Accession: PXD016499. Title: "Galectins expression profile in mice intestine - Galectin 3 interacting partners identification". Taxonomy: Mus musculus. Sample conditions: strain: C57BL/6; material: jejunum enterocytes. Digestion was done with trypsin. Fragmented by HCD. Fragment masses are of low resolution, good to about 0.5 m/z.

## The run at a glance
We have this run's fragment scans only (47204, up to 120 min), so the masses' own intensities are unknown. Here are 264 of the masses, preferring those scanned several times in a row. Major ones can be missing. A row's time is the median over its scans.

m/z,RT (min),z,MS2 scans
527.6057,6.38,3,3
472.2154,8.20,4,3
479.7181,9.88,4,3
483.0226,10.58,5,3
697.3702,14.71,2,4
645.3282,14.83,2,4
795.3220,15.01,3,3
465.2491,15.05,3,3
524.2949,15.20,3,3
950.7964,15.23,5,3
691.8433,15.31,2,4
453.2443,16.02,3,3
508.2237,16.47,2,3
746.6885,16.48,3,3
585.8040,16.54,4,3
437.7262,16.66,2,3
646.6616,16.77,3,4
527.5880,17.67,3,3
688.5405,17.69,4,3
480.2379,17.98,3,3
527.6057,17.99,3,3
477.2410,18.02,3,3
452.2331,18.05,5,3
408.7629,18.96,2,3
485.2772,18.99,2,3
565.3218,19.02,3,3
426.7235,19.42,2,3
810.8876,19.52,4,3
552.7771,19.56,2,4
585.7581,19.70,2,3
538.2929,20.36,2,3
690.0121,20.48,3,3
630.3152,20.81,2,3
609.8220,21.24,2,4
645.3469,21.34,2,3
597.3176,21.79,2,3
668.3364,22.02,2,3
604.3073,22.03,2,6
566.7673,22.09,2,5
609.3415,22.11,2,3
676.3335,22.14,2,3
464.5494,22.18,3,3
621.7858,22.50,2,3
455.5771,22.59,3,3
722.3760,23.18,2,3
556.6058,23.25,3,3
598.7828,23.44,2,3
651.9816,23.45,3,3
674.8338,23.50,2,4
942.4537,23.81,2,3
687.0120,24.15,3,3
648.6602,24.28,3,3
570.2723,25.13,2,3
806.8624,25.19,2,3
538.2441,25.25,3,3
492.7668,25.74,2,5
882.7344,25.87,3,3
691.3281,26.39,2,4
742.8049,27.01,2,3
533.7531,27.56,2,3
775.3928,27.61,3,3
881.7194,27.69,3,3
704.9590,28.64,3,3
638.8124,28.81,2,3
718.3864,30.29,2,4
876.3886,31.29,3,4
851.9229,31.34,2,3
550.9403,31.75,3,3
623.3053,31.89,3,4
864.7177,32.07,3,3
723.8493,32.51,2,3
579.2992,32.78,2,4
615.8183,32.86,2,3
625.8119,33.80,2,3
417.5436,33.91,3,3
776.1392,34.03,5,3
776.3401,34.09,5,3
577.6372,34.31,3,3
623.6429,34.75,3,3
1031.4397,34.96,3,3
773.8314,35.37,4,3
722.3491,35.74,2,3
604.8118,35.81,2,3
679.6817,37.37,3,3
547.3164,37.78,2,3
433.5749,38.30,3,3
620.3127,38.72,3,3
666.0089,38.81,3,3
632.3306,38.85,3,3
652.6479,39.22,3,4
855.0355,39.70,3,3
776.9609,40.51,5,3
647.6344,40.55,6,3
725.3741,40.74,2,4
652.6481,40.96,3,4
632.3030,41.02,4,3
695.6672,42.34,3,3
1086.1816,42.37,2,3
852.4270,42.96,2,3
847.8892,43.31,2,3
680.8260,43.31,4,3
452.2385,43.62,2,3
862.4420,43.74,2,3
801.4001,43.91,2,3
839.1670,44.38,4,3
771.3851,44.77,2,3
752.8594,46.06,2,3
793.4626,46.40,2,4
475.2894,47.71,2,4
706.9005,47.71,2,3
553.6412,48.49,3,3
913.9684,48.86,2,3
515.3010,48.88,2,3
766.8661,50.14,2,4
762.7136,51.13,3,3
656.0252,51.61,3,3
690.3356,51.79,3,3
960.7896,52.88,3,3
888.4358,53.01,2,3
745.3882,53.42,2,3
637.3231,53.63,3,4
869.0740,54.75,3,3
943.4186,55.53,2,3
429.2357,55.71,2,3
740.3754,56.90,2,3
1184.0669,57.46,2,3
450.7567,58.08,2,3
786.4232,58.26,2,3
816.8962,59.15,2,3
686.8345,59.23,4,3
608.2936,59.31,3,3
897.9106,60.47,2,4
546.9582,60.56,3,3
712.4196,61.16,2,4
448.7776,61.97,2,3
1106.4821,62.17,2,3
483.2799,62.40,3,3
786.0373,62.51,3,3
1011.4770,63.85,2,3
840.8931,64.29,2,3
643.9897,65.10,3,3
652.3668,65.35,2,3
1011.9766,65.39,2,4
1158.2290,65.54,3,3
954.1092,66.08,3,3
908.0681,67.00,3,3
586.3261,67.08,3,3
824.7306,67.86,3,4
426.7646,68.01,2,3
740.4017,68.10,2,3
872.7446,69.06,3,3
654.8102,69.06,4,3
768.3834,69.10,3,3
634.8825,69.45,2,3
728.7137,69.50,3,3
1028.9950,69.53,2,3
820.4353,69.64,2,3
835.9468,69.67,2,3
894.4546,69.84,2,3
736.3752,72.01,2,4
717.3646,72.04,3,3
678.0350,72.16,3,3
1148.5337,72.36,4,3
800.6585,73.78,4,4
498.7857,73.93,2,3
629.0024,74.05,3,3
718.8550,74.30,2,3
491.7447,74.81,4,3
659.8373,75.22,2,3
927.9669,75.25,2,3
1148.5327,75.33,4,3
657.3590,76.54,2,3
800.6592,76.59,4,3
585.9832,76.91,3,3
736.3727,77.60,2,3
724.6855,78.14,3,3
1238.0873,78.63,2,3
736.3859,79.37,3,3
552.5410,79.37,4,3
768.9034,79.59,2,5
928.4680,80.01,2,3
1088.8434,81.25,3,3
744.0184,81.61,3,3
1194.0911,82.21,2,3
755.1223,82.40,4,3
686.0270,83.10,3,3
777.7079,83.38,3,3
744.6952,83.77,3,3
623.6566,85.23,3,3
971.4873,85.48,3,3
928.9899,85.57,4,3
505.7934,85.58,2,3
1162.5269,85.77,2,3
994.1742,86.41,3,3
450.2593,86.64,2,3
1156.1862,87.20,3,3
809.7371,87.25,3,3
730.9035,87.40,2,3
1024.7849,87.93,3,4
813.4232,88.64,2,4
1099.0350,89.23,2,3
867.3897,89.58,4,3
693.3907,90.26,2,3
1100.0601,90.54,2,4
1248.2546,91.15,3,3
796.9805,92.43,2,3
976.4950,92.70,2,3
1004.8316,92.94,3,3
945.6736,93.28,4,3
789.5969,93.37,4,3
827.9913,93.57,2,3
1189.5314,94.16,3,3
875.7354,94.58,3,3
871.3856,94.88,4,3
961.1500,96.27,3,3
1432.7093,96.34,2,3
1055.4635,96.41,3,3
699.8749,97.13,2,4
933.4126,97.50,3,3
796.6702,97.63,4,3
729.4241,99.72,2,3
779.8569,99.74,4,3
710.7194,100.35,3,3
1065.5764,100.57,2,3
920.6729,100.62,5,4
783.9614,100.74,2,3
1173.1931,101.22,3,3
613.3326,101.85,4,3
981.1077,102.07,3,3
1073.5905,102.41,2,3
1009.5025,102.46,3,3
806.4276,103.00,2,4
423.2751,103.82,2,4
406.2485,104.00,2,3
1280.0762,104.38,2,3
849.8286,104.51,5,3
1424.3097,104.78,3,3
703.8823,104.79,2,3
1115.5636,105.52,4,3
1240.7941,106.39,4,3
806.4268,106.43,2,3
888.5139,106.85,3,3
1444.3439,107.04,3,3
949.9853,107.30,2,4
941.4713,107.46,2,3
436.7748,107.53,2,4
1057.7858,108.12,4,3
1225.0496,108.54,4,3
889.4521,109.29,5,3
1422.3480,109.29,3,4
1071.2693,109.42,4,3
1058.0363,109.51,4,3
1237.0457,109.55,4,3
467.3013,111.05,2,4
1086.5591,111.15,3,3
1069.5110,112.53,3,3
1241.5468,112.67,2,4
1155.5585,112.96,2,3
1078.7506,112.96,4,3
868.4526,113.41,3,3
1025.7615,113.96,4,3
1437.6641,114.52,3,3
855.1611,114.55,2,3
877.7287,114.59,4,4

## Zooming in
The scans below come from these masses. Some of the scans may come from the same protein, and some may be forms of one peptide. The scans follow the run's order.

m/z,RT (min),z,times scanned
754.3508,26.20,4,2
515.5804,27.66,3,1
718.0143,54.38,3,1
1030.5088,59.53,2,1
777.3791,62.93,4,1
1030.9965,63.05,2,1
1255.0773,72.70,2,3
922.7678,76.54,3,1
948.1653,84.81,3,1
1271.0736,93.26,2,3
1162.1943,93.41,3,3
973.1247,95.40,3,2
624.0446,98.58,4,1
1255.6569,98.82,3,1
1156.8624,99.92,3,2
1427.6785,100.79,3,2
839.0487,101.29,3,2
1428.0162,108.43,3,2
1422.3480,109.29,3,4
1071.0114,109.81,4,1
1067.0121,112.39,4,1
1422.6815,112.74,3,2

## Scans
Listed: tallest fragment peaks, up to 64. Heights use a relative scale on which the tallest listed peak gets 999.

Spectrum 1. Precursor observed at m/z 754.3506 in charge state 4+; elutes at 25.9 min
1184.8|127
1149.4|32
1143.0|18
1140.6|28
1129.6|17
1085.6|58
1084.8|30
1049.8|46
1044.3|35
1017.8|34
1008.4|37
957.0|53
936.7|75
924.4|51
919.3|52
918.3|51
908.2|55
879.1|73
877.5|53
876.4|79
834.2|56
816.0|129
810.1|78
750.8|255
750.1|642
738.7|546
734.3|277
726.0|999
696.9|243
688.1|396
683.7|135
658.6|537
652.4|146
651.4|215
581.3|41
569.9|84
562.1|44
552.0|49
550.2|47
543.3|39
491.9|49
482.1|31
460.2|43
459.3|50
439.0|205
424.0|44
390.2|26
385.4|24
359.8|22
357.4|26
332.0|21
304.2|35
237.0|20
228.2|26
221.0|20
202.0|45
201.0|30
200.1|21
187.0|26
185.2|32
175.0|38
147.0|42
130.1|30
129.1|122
Explained peaks: none made
Shortlist: no peptide assigned

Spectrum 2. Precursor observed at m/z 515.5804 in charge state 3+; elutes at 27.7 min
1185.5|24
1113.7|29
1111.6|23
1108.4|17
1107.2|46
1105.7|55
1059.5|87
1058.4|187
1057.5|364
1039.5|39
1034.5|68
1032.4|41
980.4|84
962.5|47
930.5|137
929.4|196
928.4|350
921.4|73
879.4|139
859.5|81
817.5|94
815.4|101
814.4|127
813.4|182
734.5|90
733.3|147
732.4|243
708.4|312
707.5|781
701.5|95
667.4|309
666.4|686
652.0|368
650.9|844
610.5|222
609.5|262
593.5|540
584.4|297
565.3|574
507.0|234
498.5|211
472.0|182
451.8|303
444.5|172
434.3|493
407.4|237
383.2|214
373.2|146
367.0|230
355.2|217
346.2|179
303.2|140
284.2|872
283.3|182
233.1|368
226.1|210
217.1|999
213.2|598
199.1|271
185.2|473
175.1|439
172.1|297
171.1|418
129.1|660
Explained peaks: 175.1 (y1 +R), 303.2 (y2 +K), 434.3 (y3 +M), 565.3 (y4 +M), 283.3 (y4^2+), 666.4 (y5 +T), 813.4 (y6 +F), 407.4 (y6^2+), 928.4 (y7 +D), 1057.5 (y8 +E), 1185.5 (y9 +K), 593.5 (y9^2+), 650.9 (y10^2+ +D), 707.5 (y11^2+ +L), 472.0 (y11^3+), 732.4 (b6), 367.0 (b6^2+), 879.4 (b7 +F), 980.4 (b8 +T), 1111.6 (b9 +M), 1039.5 (y8-H2O), 584.4 (y9-H2O^2+), 962.5 (b8-H2O), 217.1 (a2), 667.4 (y5 13C), 733.3 (b6 13C), 929.4 (y7 13C), 1058.4 (y8 13C)
Shortlist:
1. MLDKEDFTMMKR (firm, 99%)

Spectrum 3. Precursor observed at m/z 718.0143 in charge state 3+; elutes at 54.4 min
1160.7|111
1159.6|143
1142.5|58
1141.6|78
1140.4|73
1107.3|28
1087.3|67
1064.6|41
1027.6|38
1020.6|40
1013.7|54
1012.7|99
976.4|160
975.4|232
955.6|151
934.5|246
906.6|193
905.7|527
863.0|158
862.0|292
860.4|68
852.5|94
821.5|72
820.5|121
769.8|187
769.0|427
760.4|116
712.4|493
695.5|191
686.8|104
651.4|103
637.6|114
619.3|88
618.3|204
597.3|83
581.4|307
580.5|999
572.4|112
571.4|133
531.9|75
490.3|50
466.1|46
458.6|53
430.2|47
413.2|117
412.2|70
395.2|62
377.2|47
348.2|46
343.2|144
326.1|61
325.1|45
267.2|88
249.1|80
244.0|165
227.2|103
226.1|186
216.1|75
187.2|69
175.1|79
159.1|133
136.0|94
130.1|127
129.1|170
Explained peaks: 175.1 (y1 +R), 377.2 (y3 +TT), 490.3 (y4 +L), 618.3 (y6 +GA), 820.5 (y8 +TT), 934.5 (y9 +N), 531.9 (y10^2+ +K), 1159.6 (y11 +P), 580.5 (y11^2+), 695.5 (y13^2+ +DD), 769.0 (y14^2+ +F), 862.0 (y15^2+ +W), 905.7 (y16^2+ +S), 1012.7 (y18^2+ +DV), 244.0 (b2 +QD), 343.2 (b3 +V), 430.2 (b4 +S), 1141.6 (y11-H2O), 571.4 (y11-H2O^2+), 226.1 (b2-H2O), 325.1 (b3-H2O), 326.1 (b3-NH3), 412.2 (b4-H2O), 413.2 (b4-NH3), 860.4 (b7-H2O), 975.4 (b8-H2O), 216.1 (a2), 686.8 (y13-NH3^2+ or y13-H2O^2+), 760.4 (y14-NH3^2+ or y14-H2O^2+), 712.4 (prec-H2O^3+), 159.1 (imm(W)), 619.3 (y6 13C), 821.5 (y8 13C), 1142.5 (y11-H2O 13C), 1160.7 (y11 13C)
Shortlist:
1. QDVSWFDDPKNTTGALTTR (firm, 99%)

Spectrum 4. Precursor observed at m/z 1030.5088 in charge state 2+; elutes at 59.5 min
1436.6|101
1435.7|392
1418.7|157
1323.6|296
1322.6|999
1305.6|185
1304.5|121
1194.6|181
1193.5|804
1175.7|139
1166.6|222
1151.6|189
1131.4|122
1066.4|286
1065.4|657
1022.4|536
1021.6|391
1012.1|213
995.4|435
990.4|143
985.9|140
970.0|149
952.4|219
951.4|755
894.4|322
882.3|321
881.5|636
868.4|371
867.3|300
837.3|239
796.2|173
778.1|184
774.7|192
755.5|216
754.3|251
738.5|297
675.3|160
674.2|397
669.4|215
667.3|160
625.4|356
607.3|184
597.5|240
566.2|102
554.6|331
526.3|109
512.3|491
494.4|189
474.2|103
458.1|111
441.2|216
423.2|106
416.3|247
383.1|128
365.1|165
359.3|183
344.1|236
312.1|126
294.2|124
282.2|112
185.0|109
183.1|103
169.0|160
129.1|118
Explained peaks: 359.3 (y3 +PSR), 416.3 (y4 +G), 674.2 (y7 +GNS), 837.3 (y8 +Y), 894.4 (y9 +G), 951.4 (y10 +G), 1065.4 (y11 +N), 1193.5 (y12 +Q), 1322.6 (y13 +E), 1435.7 (y14 +L), 169.0 (b2 +AP), 282.2 (b3 +I), 383.1 (b4 +T), 512.3 (b5 +E), 625.4 (b6 +L), 738.5 (b7 +L), 867.3 (b8 +E), 1166.6 (b11 +QNG), 1305.6 (y13-NH3), 494.4 (b5-H2O), 607.3 (b6-H2O), 597.5 (y12^2+ or a6), 995.4 (b9 or y19^2+), 1021.6 (prec-H2O^2+), 1022.4 (prec-NH3^2+), 675.3 (y7 13C), 952.4 (y10 13C), 1066.4 (y11 13C), 1194.6 (y12 13C), 1323.6 (y13 13C), 1436.6 (y14 13C)
Shortlist:
1. APITELLEQNGGYGNSGPSR (firm, 99%)

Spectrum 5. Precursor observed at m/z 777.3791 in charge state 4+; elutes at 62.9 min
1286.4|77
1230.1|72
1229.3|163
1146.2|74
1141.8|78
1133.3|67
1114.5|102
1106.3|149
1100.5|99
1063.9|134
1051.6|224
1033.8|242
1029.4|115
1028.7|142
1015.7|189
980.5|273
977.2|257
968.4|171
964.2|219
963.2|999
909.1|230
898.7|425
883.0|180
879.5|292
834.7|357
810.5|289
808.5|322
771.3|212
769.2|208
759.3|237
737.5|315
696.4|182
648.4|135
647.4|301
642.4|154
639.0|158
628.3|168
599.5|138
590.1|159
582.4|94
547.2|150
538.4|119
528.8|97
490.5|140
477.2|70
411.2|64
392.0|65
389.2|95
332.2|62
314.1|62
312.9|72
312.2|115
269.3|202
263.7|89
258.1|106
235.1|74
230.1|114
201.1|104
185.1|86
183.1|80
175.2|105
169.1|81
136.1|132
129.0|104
Explained peaks: 389.2 (y3 +LEK), 737.5 (y7), 808.5 (y8 +A), 879.5 (y9 +A), 980.5 (y10 +T), 1051.6 (y11 +A), 582.4 (b10^2+), 639.0 (b11^2+ +L), 696.4 (b12^2+ +D), 834.7 (b14^2+ +FE), 898.7 (b15^2+ +Q), 599.5 (b15^3+), 963.2 (b16^2+ +E), 642.4 (b16^3+), 1028.7 (b17^2+ +M), 1063.9 (b18^2+ +A), 1114.5 (b19^2+ +T), 1229.3 (b22^2+ +AAS), 258.1 (y2-H2O), 136.1 (imm(Y))
Shortlist:
1. DIKEKLCYVALDFEQEMATAASSSSLEK (good, 90%)

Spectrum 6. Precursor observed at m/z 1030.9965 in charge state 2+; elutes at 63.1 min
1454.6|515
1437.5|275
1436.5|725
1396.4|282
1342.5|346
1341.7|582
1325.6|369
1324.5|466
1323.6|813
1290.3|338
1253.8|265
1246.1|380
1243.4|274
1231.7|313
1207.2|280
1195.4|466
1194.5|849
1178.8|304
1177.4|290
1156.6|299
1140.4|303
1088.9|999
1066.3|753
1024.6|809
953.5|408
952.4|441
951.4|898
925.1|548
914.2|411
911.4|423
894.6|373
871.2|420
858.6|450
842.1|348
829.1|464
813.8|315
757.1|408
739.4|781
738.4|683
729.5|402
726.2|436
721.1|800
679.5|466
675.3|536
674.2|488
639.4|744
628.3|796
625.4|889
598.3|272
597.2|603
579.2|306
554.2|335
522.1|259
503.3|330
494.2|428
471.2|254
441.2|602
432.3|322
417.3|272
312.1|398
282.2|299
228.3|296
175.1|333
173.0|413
Compared with scan 4, this peptide measures about 0.98 Da heavier. The peaks in common include scan 4's b3, b6, b7, y7, y9 and y10.
Explained peaks: 175.1 (y1 +R), 503.3 (y5), 674.2 (y7 +GN), 894.6 (y9 +GY), 951.4 (y10 +G), 1066.3 (y11 +N[+0.9840]), 1194.5 (y12 +Q), 1323.6 (y13 +E), 1436.5 (y14 +L), 282.2 (b3 +API), 625.4 (b6 +TEL), 738.4 (b7 +L), 1177.4 (y12-NH3), 494.2 (b5-H2O), 952.4 (y10 13C), 1195.4 (y12 13C), 1324.5 (y13 13C), 1437.5 (y14 13C)
Shortlist:
1. APITELLEQN[+0.9840]GGYGNSGPSR (good, 90%)
2. APITELLEQNGGYGN[+0.9840]SGPSR (speculative, 5%)
The peaks do not settle the modification site.

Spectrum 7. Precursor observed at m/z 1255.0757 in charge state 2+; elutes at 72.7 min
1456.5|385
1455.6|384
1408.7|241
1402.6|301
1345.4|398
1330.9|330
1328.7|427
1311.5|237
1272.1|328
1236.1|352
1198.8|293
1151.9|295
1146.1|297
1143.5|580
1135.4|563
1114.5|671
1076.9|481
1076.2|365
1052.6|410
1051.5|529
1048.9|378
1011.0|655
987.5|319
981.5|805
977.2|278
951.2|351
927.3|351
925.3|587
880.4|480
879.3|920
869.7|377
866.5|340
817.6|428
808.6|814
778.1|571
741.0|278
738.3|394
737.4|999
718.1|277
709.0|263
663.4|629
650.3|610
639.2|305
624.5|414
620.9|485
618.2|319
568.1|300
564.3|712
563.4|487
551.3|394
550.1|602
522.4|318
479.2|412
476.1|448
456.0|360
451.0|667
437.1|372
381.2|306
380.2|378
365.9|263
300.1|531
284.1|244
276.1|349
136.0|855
Compared with scan 5, this peptide measures about 597.35 Da lighter. The peaks in common include scan 5's y7, y9 and y11.
Explained peaks: 276.1 (y2 +EK), 476.1 (y4 +SL), 563.4 (y5 +S), 650.3 (y6 +S), 737.4 (y7 +S), 879.3 (y9 +AA), 1051.5 (y11 +AT), 1455.6 (y14 +QEM[+15.9949]), 866.5 (y16^2+ +FE), 380.2 (b3 +LCY), 479.2 (b4 +V), 550.1 (b5 +A), 663.4 (b6 +L), 925.3 (b8 +DF), 1311.5 (b11 +EQE), 1198.8 (y22^2+ or y12), 136.0 (imm(Y)), 738.3 (y7 13C), 880.4 (y9 13C), 1052.6 (y11 13C), 1456.5 (y14 13C)
Shortlist:
1. LCYVALDFEQEM[+15.9949]ATAASSSSLEK (good, 90%)

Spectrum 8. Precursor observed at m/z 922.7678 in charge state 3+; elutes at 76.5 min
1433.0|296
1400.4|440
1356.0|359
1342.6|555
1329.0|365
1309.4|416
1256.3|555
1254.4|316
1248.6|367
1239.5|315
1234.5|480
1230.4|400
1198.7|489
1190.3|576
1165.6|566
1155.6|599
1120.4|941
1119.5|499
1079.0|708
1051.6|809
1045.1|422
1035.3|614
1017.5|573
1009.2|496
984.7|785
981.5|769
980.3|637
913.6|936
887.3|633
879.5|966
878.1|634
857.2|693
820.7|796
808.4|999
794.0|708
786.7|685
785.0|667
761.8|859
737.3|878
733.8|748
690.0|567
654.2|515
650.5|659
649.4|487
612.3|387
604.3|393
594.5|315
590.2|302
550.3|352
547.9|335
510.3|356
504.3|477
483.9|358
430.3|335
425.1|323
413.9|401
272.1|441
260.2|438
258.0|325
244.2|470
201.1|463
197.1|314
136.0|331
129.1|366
Compared with scan 7, the neutral mass is about 257.14 Da heavier. Recurring here: that scan's y6, y7, y9 and y11.
Explained peaks: 650.5 (y6), 737.3 (y7 +S), 808.4 (y8 +A), 879.5 (y9 +A), 1051.6 (y11 +AT), 258.0 (b2 +EK), 785.0 (b13^2+), 129.1 (y1-H2O), 1198.7 (y22^2+ or y12), 136.0 (imm(Y))
Shortlist:
1. EKLCYVALDFEQEM[+15.9949]ATAASSSSLEK (good, 90%)

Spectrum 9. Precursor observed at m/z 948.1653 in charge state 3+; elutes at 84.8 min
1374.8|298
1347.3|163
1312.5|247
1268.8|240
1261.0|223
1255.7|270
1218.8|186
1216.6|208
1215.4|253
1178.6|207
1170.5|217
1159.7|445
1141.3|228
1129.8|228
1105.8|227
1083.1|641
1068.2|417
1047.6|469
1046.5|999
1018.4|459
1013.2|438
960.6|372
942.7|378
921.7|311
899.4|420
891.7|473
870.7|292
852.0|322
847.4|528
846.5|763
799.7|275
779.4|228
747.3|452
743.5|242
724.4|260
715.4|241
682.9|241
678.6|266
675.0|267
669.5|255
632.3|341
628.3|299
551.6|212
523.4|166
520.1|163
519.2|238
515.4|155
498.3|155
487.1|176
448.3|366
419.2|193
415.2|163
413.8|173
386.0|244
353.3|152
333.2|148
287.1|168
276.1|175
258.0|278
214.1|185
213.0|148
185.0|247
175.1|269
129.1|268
Explained peaks: 175.1 (y1 +R), 448.3 (y4 +GSE), 519.2 (y5 +A), 632.3 (y6 +L), 747.3 (y7 +D), 846.5 (y8 +V), 1046.5 (y10 +SL), 1159.7 (y11 +L), 1374.8 (y13 +SQ), 287.1 (b3 +GDN), 386.0 (b4 +V), 1013.2 (b9), 678.6 (b12^2+ +QIT), 899.4 (b16^2+), 942.7 (b17^2+ +S), 847.4 (y8 13C), 1047.6 (y10 13C)
Shortlist:
1. GDNVLQEKEQITISQLSLVDLAGSER (firm, 99%)

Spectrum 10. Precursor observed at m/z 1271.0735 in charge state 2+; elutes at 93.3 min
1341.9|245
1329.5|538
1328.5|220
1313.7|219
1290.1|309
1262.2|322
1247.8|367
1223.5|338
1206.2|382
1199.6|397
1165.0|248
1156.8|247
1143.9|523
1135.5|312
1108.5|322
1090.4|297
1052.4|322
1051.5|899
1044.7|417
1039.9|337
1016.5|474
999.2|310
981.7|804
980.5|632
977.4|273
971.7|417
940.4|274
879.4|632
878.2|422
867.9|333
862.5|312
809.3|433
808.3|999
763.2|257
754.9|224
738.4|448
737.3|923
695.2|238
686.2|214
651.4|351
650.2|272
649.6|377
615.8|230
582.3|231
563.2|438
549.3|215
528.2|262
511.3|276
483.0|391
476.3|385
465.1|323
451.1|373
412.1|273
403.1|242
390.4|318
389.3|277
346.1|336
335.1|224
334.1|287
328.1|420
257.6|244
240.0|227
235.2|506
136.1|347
Explained peaks: 389.3 (y3 +LEK), 476.3 (y4 +S), 563.2 (y5 +S), 650.2 (y6 +S), 737.3 (y7 +S), 808.3 (y8 +A), 879.4 (y9 +A), 980.5 (y10 +T), 1051.5 (y11 +A), 412.1 (b3 +LC[+31.9898]Y), 511.3 (b4 +V), 582.3 (b5 +A), 695.2 (b6 +L), 940.4 (b8-NH3), 1262.2 (prec-H2O^2+), 136.1 (imm(Y)), 738.4 (y7 13C), 809.3 (y8 13C), 1052.4 (y11 13C)
Shortlist:
1. LC[+31.9898]YVALDFEQEM[+15.9949]ATAASSSSLEK (tentative, 40%)

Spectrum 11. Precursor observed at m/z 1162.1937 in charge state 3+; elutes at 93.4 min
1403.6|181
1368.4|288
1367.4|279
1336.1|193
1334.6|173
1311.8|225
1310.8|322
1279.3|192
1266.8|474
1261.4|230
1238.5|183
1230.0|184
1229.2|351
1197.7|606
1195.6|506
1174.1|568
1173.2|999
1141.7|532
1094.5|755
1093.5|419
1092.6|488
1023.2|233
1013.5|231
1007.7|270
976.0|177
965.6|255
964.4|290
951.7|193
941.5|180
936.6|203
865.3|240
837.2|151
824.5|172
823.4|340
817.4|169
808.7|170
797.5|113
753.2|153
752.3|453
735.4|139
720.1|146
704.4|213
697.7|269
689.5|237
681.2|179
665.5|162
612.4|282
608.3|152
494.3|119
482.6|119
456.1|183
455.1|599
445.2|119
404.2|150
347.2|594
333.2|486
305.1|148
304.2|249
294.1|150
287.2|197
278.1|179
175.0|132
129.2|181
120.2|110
Explained peaks: 294.1 (y2 +M[+15.9949]K), 494.3 (y4 +SI), 608.3 (y5 +N), 612.4 (y10^2+), 1261.4 (y22^2+), 1334.6 (y23^2+ +F), 951.7 (y25^3+ +AL), 304.2 (b2 +FR), 704.4 (b6), 817.4 (b7 +L), 964.4 (b8 +F), 1092.6 (b9 +Q), 797.5 (b14^2+), 129.2 (y1-H2O), 287.2 (b2-NH3), 936.6 (a8), 120.2 (imm(F)), 1093.5 (b9 13C)
Shortlist:
1. FRCPEALFQPSFLGMESC[+47.9847]GIHETTFNSIM[+15.9949]K (speculative, 25%)
2. FRC[+47.9847]PEALFQPSFLGMESCGIHETTFNSIM[+15.9949]K (speculative, 5%)
The peaks do not settle the modification site.

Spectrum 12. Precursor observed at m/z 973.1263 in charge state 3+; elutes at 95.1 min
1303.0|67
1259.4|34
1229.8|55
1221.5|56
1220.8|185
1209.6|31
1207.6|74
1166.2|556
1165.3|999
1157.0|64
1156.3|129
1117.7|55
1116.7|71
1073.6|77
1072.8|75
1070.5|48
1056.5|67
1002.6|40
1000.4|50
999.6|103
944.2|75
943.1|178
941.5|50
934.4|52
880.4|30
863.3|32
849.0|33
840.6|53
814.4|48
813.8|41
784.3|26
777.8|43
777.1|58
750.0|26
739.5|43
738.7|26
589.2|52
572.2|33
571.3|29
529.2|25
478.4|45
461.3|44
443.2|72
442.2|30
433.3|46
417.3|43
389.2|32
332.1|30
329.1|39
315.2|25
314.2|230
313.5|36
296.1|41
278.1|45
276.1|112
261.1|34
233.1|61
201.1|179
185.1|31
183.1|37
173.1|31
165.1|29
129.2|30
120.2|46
Explained peaks: 278.1 (y2 +MK), 478.4 (y4 +SI), 739.5 (y6 +FN), 941.5 (y8 +TT), 1070.5 (y9 +E), 1207.6 (y10 +H), 784.3 (y14^2+), 849.0 (y15^2+ +E), 943.1 (y17^2+ +GM), 999.6 (y18^2+ +L), 1116.7 (y20^2+ +SF), 1165.3 (y21^2+ +P), 201.1 (b2 +EA), 314.2 (b3 +L), 589.2 (b5 +FQ), 1221.5 (b11), 1220.8 (b22^2+), 261.1 (y2-NH3), 1156.3 (y21-H2O^2+), 183.1 (b2-H2O), 296.1 (b3-H2O), 443.2 (b4-H2O), 571.3 (b5-H2O), 173.1 (a2), 433.3 (a4), 120.2 (imm(F))
Shortlist:
1. EALFQPSFLGMESCGIHETTFNSIMK (good, 90%)

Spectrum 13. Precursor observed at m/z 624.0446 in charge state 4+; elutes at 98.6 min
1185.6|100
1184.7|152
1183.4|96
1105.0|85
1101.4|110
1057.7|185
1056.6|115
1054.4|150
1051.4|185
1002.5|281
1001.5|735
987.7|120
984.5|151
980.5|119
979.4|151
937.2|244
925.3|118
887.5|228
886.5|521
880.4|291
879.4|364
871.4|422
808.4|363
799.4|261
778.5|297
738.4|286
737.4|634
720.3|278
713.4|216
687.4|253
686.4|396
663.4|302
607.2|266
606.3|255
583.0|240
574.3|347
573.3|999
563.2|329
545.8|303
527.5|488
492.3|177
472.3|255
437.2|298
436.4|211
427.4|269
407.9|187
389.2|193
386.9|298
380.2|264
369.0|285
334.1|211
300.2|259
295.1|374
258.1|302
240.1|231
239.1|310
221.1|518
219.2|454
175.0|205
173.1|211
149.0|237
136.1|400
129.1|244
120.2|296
Relative to scan 7, the neutral mass is about 15.99 Da lighter. Shared peaks include scan 7's b3, b6, b8, y5, y7, y9 and y11.
Explained peaks: 389.2 (y3 +LEK), 563.2 (y5 +SS), 737.4 (y7 +SS), 808.4 (y8 +A), 879.4 (y9 +A), 1051.4 (y11 +AT), 1057.7 (y20^2+), 380.2 (b3 +LCY), 663.4 (b6 +VAL), 778.5 (b7 +D), 925.3 (b8 +F), 1054.4 (b9 +E), 129.1 (y1-H2O), 720.3 (y14^2+ or y7-NH3), 120.2 (imm(F)), 136.1 (imm(Y)), 738.4 (y7 13C)
Shortlist:
1. LCYVALDFEQEMATAASSSSLEK (good, 90%)

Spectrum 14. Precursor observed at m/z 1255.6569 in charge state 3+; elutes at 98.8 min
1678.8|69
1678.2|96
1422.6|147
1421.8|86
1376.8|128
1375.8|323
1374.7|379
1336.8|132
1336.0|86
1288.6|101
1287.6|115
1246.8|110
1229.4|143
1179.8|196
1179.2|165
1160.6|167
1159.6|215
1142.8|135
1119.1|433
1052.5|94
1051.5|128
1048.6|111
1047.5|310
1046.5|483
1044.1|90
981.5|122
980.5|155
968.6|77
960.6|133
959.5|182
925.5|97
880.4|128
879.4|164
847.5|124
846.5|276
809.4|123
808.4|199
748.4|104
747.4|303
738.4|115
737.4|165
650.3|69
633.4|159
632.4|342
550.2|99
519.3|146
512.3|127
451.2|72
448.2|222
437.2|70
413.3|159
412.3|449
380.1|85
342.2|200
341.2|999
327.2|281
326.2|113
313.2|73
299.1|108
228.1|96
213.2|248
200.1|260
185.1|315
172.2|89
Compared with scan 9, the neutral mass is about 922.47 Da heavier. Recurring here: scan 9's y4, y5, y6, y7, y8, y10, y11 and y13.
Explained peaks: 448.2 (y4), 519.3 (y5 +A), 632.4 (y6 +L), 747.4 (y7 +D), 846.5 (y8 +V), 959.5 (y9 +L), 1046.5 (y10 +S), 1159.6 (y11 +L), 1287.6 (y12 +Q), 1374.7 (y13 +S), 1044.1 (y19^2+), 1229.4 (y22^2+ +LQE), 1336.0 (y24^2+ +NV), 213.2 (b2 +LV), 341.2 (b3 +Q), 412.3 (b4 +A), 737.4 (b7 +PLD), 808.4 (b8 +A), 980.5 (b10 +DG), 1678.8 (b16), 968.6 (b18^2+ +KE), 185.1 (a2), 313.2 (a3), 1421.8 (y26^2+ or b14), 413.3 (b4 13C), 633.4 (y6 13C), 748.4 (y7 13C), 809.4 (b8 13C), 847.5 (y8 13C), 960.6 (y9 13C), 981.5 (b10 13C), 1047.5 (y10 13C), 1160.6 (y11 13C), 1288.6 (y12 13C), 1375.8 (y13 13C)
Shortlist:
1. LVQAPLDADGDNVLQEKEQITISQLSLVDLAGSER (firm, 99%)

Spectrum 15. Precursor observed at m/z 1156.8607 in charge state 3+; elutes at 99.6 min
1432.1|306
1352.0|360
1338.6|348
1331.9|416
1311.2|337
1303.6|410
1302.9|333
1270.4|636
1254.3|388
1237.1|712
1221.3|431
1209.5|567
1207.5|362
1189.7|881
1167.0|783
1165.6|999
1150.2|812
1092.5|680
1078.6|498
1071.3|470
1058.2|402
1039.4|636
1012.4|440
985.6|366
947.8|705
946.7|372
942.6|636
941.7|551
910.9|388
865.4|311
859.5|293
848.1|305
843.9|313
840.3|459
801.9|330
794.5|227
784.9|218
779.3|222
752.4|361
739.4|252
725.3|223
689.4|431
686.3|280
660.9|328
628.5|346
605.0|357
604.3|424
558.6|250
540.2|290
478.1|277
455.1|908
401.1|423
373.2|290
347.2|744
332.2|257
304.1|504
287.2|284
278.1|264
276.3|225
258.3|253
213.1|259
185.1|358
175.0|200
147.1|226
Explained peaks: 147.1 (y1 +K), 278.1 (y2 +M), 478.1 (y4 +SI), 739.4 (y6 +FN), 840.3 (y7 +T), 1207.5 (y10 +HET), 689.4 (y12^2+ +GI), 1302.9 (y23^2+), 304.1 (b2 +FR), 455.1 (b3 +C[+47.9847]), 752.4 (b6 +PEA), 865.4 (b7 +L), 1012.4 (b8 +F), 910.9 (b24^3+), 373.2 (y3-H2O), 332.2 (b5-H2O^2+)
Shortlist:
1. FRC[+47.9847]PEALFQPSFLGMESCGIHETTFNSIMK (tentative, 40%)

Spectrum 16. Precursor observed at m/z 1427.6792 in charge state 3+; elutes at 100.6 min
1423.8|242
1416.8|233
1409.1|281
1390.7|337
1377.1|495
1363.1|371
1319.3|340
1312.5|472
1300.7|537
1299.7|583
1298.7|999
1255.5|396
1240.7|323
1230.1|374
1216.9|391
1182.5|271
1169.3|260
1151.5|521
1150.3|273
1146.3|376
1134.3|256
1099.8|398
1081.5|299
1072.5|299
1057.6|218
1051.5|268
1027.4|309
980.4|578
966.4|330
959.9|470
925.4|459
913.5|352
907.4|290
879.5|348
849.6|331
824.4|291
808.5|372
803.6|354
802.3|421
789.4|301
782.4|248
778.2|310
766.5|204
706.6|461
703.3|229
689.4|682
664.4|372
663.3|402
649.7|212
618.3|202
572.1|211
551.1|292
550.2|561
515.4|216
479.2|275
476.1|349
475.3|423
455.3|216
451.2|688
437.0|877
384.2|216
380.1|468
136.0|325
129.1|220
Relative to scan 7, the neutral mass is about 1771.88 Da heavier. The peaks in common include that scan's b3, b4, b5, b6 and b8.
Explained peaks: 475.3 (y4), 689.4 (y6 +TI), 802.3 (y7 +I), 515.4 (y9^2+ +QV), 1298.7 (y12 +PDG), 649.7 (y12^2+), 1081.5 (y19^2+), 1255.5 (y23^2+), 1377.1 (y26^2+ +TAA), 380.1 (b3 +LCY), 479.2 (b4 +V), 550.2 (b5 +A), 663.3 (b6 +L), 778.2 (b7 +D), 925.4 (b8 +F), 907.4 (b8-H2O), 451.2 (y8^2+ or a4), 1072.5 (y19-NH3^2+ or y19-H2O^2+), 1182.5 (b10 or b22^2+), 136.0 (imm(Y)), 1299.7 (y12 13C)
Shortlist:
1. LCYVALDFEQEM[+15.9949]ATAASSSSLEKSYELPDGQVITIGNER (good, 90%)

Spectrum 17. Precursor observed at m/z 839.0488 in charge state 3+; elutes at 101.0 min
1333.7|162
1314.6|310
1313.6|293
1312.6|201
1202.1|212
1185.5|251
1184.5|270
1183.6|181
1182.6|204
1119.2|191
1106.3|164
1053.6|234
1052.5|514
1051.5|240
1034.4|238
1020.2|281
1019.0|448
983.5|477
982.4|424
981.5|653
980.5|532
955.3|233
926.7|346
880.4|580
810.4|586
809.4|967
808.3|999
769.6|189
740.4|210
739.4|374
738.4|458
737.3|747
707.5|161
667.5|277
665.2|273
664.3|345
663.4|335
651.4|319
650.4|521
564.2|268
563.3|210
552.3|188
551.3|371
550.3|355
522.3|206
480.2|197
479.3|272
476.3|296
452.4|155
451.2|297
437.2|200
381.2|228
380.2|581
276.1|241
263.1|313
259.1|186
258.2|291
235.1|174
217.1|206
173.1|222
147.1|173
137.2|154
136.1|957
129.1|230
Explained peaks: 147.1 (y1 +K), 276.1 (y2 +E), 476.3 (y4 +SL), 563.3 (y5 +S), 650.4 (y6 +S), 737.3 (y7 +S), 808.3 (y8 +A), 980.5 (y10 +TA), 1051.5 (y11 +A), 926.7 (y17^2+), 983.5 (y18^2+ +L), 1019.0 (y19^2+ +A), 217.1 (b2 +LC), 380.2 (b3 +Y), 479.3 (b4 +V), 550.3 (b5 +A), 663.4 (b6 +L), 129.1 (y1-H2O), 258.2 (y2-H2O), 522.3 (a5), 667.5 (y13^2+ or b11^2+), 1182.6 (y12 or b10), 1333.7 (y13 or b11), 136.1 (imm(Y)), 738.4 (y7 13C)
Shortlist:
1. LCYVALDFEQEMATAASSSSLEK and a sodium ion in place of a proton (+21.982 Da), position not fixed by the fragments (tentative, 40%)

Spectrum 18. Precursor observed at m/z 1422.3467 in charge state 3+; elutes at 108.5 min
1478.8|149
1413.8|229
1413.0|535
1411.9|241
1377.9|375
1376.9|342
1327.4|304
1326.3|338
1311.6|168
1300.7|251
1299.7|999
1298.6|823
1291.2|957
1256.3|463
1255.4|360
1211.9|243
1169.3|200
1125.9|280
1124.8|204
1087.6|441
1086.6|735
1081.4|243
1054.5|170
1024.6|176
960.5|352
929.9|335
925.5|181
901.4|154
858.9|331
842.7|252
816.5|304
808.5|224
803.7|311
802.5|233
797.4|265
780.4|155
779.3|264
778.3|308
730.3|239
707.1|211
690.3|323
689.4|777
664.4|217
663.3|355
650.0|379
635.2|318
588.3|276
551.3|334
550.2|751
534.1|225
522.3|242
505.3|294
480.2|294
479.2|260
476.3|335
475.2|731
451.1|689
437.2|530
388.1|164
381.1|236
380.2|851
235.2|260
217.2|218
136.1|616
Relative to scan 16, the neutral mass is about 16.00 Da lighter. The peaks in common include that scan's y4, y6, y7, y12, y12^2+, y19^2+, y23^2+ and y26^2+.
Explained peaks: 475.2 (y4), 588.3 (y5 +I), 689.4 (y6 +T), 802.5 (y7 +I), 901.4 (y8 +V), 1086.6 (y10 +GQ), 1298.6 (y12 +PD), 650.0 (y12^2+), 1411.9 (y13 +L), 1024.6 (y18^2+), 1081.4 (y19^2+ +L), 1124.8 (y20^2+ +S), 1211.9 (y22^2+ +SS), 1255.4 (y23^2+ +S), 1326.3 (y25^2+ +AA), 1376.9 (y26^2+ +T), 217.2 (b2 +LC), 380.2 (b3 +Y), 479.2 (b4 +V), 550.2 (b5 +A), 663.3 (b6 +L), 778.3 (b7 +D), 925.5 (b8 +F), 1054.5 (b9 +E), 1311.6 (b11 +QE), 522.3 (a5), 136.1 (imm(Y)), 381.1 (b3 13C), 551.3 (b5 13C), 690.3 (y6 13C), 1087.6 (y10 13C)
Shortlist:
1. LCYVALDFEQEMATAASSSSLEKSYELPDGQVITIGNER (good, 90%)

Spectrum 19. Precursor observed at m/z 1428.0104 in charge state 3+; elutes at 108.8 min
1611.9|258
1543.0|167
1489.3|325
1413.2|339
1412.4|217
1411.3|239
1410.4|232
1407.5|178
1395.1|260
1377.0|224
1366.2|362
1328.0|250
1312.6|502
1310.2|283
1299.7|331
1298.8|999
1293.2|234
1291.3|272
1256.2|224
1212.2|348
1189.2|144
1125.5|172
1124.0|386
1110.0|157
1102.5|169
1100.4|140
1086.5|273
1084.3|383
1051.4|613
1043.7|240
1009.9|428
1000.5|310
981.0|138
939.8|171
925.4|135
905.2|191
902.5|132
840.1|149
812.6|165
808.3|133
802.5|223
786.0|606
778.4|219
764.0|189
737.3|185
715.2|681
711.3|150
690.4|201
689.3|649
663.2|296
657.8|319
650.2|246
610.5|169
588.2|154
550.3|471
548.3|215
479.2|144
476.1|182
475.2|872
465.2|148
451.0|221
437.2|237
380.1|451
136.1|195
Explained peaks: 475.2 (y4), 588.2 (y5 +I), 689.3 (y6 +T), 802.5 (y7 +I), 1086.5 (y10 +GQV), 1298.8 (y12 +PD), 808.3 (y22^3+), 1377.0 (y26^2+), 380.1 (b3 +LCY), 479.2 (b4 +V), 550.3 (b5 +A), 663.2 (b6 +L), 778.4 (b7 +D), 925.4 (b8 +F), 136.1 (imm(Y)), 476.1 (y4 13C), 690.4 (y6 13C), 1299.7 (y12 13C)
Shortlist:
1. LCYVALDFEQEM[+15.9949]ATAASSSSLEKSYELPDGQVITIGNER via the M+1 peak (tentative, 50%)
2. LCYVALDFEQ[+0.9840]EM[+15.9949]ATAASSSSLEKSYELPDGQVITIGNER (speculative, 15%)

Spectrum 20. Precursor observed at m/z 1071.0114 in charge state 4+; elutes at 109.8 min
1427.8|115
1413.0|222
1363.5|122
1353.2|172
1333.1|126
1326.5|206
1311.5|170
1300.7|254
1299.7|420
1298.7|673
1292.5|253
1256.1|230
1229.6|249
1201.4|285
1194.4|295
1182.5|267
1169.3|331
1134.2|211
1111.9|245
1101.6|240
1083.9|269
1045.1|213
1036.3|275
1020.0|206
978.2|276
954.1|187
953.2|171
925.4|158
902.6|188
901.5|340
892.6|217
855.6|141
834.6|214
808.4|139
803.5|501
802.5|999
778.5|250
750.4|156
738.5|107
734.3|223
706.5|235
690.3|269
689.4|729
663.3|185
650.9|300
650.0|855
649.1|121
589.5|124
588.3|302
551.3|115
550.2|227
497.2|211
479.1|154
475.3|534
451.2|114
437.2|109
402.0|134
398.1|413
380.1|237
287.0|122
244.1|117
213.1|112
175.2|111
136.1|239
The same neutral mass as scan 16, at another charge, but 9 min later. Recurring here: that scan's b6, b7, b8, y4, y6, y7, y12 and y12^2+.
Explained peaks: 175.2 (y1 +R), 475.3 (y4 +GNE), 588.3 (y5 +I), 689.4 (y6 +T), 802.5 (y7 +I), 402.0 (y7^2+), 901.5 (y8 +V), 1298.7 (y12), 650.0 (y12^2+), 706.5 (y13^2+ +L), 808.4 (y22^3+), 1326.5 (y25^2+ +AAS), 380.1 (b3 +LCY), 479.1 (b4 +V), 550.2 (b5 +A), 663.3 (b6 +L), 778.5 (b7 +D), 925.4 (b8 +F), 1182.5 (b10 +EQ), 1311.5 (b11 +E), 451.2 (y8^2+ or a4), 750.4 (a7 or y20^3+), 136.1 (imm(Y)), 589.5 (y5 13C), 690.3 (y6 13C), 803.5 (y7 13C), 902.6 (y8 13C), 1299.7 (y12 13C)
Shortlist:
1. LCYVALDFEQEM[+15.9949]ATAASSSSLEKSYELPDGQVITIGNER (good, 90%)

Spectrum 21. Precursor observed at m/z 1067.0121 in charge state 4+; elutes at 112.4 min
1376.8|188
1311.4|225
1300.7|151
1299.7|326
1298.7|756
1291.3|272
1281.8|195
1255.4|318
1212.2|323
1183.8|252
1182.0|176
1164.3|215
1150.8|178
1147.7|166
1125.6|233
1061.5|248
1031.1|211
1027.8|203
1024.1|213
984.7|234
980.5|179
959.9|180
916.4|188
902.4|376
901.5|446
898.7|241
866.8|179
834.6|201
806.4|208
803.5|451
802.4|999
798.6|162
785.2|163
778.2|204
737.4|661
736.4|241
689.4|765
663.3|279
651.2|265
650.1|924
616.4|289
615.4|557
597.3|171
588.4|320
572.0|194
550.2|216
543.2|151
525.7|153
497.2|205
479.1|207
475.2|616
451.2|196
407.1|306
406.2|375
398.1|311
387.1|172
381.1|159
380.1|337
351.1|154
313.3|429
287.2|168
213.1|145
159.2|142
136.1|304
Same neutral mass as scan 18, in a different charge state, but 4 min later. The peaks in common include that scan's y5, y6, y7, y8, y12, y12^2+, y23^2+ and y26^2+.
Explained peaks: 475.2 (y4), 588.4 (y5 +I), 689.4 (y6 +T), 802.4 (y7 +I), 901.5 (y8 +V), 1298.7 (y12), 650.1 (y12^2+), 959.9 (y17^2+), 1255.4 (y23^2+), 1376.8 (y26^2+ +TAA), 380.1 (b3 +LCY), 479.1 (b4 +V), 550.2 (b5 +A), 663.3 (b6 +L), 778.2 (b7 +D), 287.2 (y2-NH3), 451.2 (y8^2+ or a4), 1281.8 (b24^2+ or y24-H2O^2+), 136.1 (imm(Y)), 803.5 (y7 13C), 1299.7 (y12 13C)
Shortlist:
1. LCYVALDFEQEMATAASSSSLEKSYELPDGQVITIGNER (good, 90%)

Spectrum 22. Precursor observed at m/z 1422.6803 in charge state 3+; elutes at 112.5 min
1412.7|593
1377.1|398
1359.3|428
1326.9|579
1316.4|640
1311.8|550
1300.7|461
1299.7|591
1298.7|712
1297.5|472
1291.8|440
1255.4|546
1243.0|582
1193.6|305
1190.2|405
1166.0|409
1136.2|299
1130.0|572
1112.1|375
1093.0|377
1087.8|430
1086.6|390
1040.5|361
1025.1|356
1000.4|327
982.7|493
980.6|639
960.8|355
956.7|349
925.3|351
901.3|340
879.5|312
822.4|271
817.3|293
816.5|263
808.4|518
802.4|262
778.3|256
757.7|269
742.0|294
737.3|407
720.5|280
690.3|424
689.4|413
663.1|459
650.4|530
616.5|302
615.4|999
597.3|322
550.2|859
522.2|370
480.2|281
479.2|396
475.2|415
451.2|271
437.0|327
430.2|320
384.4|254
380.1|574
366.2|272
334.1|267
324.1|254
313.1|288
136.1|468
Relative to scan 21, the neutral mass is about 1.00 Da heavier. Recurring here: scan 21's b7, y4, y6, y7, y8, y12^2+, y23^2+ and y26^2+.
Explained peaks: 475.2 (y4), 689.4 (y6 +TI), 802.4 (y7 +I), 901.3 (y8 +V), 1087.8 (y10 +GQ[+0.9840]), 650.4 (y12^2+ +PD), 1412.7 (y13 +L), 1025.1 (y18^2+), 1255.4 (y23^2+), 1326.9 (y25^2+ +AA), 1377.1 (y26^2+ +T), 380.1 (b3 +LCY), 479.2 (b4 +V), 550.2 (b5 +A), 778.3 (b7 +LD), 925.3 (b8 +F), 1311.8 (b11 +EQE), 757.7 (b13^2+ +MA), 451.2 (y8^2+ or a4), 136.1 (imm(Y))
Shortlist:
1. LCYVALDFEQEMATAASSSSLEKSYELPDGQ[+0.9840]VITIGNER (tentative, 60%)
2. LCYVALDFEQEMATAASSSSLEKSYELPDGQVITIGNER via the M+1 peak (speculative, 20%)
Deamidation and a 13C precursor both add about 1 Da.

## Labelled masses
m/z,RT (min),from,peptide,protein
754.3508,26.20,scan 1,unassigned,-
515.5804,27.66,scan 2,MLDKEDFTMMKR,Gys1
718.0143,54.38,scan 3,QDVSWFDDPKNTTGALTTR,Abcb1a
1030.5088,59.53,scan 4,APITELLEQNGGYGNSGPSR,Gak
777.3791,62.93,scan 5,DIKEKLCYVALDFEQEMATAASSSSLEK,Actg1 (or a close relative)
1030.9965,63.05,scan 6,APITELLEQN[+0.9840]GGYGNSGPSR (site uncertain),Gak
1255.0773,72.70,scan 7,LCYVALDFEQEM[+15.9949]ATAASSSSLEK,Actg1 (or a close relative)
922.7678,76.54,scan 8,EKLCYVALDFEQEM[+15.9949]ATAASSSSLEK,Actg1 (or a close relative)
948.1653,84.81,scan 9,GDNVLQEKEQITISQLSLVDLAGSER,Kif23
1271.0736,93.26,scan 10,LC[+31.9898]YVALDFEQEM[+15.9949]ATAASSSSLEK (only a guess),"Actg1 (or a close relative), if the peptide is right"
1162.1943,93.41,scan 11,FRCPEALFQPSFLGMESC[+47.9847]GIHETTFNSIM[+15.9949]K (only a guess),"Actg1 (or a close relative), if the peptide is right"
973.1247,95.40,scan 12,EALFQPSFLGMESCGIHETTFNSIMK,Actg1 (or a close relative)
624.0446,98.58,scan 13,LCYVALDFEQEMATAASSSSLEK,Actg1 (or a close relative)
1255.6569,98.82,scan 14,LVQAPLDADGDNVLQEKEQITISQLSLVDLAGSER,Kif23
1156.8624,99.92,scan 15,FRC[+47.9847]PEALFQPSFLGMESCGIHETTFNSIMK (only a guess),"Actg1 (or a close relative), if the peptide is right"
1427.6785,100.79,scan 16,LCYVALDFEQEM[+15.9949]ATAASSSSLEKSYELPDGQVITIGNER,Actg1 (or a close relative)
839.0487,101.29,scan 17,LCYVALDFEQEMATAASSSSLEK with a sodium ion in place of a proton (+21.982 Da) (unlocalised) (only a guess),"Actg1 (or a close relative), if the peptide is right"
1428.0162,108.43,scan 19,LCYVALDFEQEM[+15.9949]ATAASSSSLEKSYELPDGQVITIGNER via the M+1 peak (only a guess),"Actg1 (or a close relative), if the peptide is right"
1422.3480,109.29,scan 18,LCYVALDFEQEMATAASSSSLEKSYELPDGQVITIGNER,Actg1 (or a close relative)
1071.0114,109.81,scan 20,LCYVALDFEQEM[+15.9949]ATAASSSSLEKSYELPDGQVITIGNER,Actg1 (or a close relative)
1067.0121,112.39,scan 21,LCYVALDFEQEMATAASSSSLEKSYELPDGQVITIGNER,Actg1 (or a close relative)
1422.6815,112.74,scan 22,LCYVALDFEQEMATAASSSSLEKSYELPDGQ[+0.9840]VITIGNER (uncertain),"Actg1 (or a close relative), if the peptide is right"

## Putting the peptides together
- Scans 5, 7, 8, 12, 13, 16, 18, 20 and 21: 5 peptides of Actin, cytoplasmic 2 (Actg1, P63260). These scans cover residues 211-254 and 259-284 of its 375 residues. Each could also come from a close relative. Scans 10, 11, 15, 17, 19 and 22 may belong here too.
- Scans 9 and 14: 2 peptides of Kinesin-like protein KIF23 (Kif23, E9Q5G3). These scans cover residues 309-343 of its 953 residues.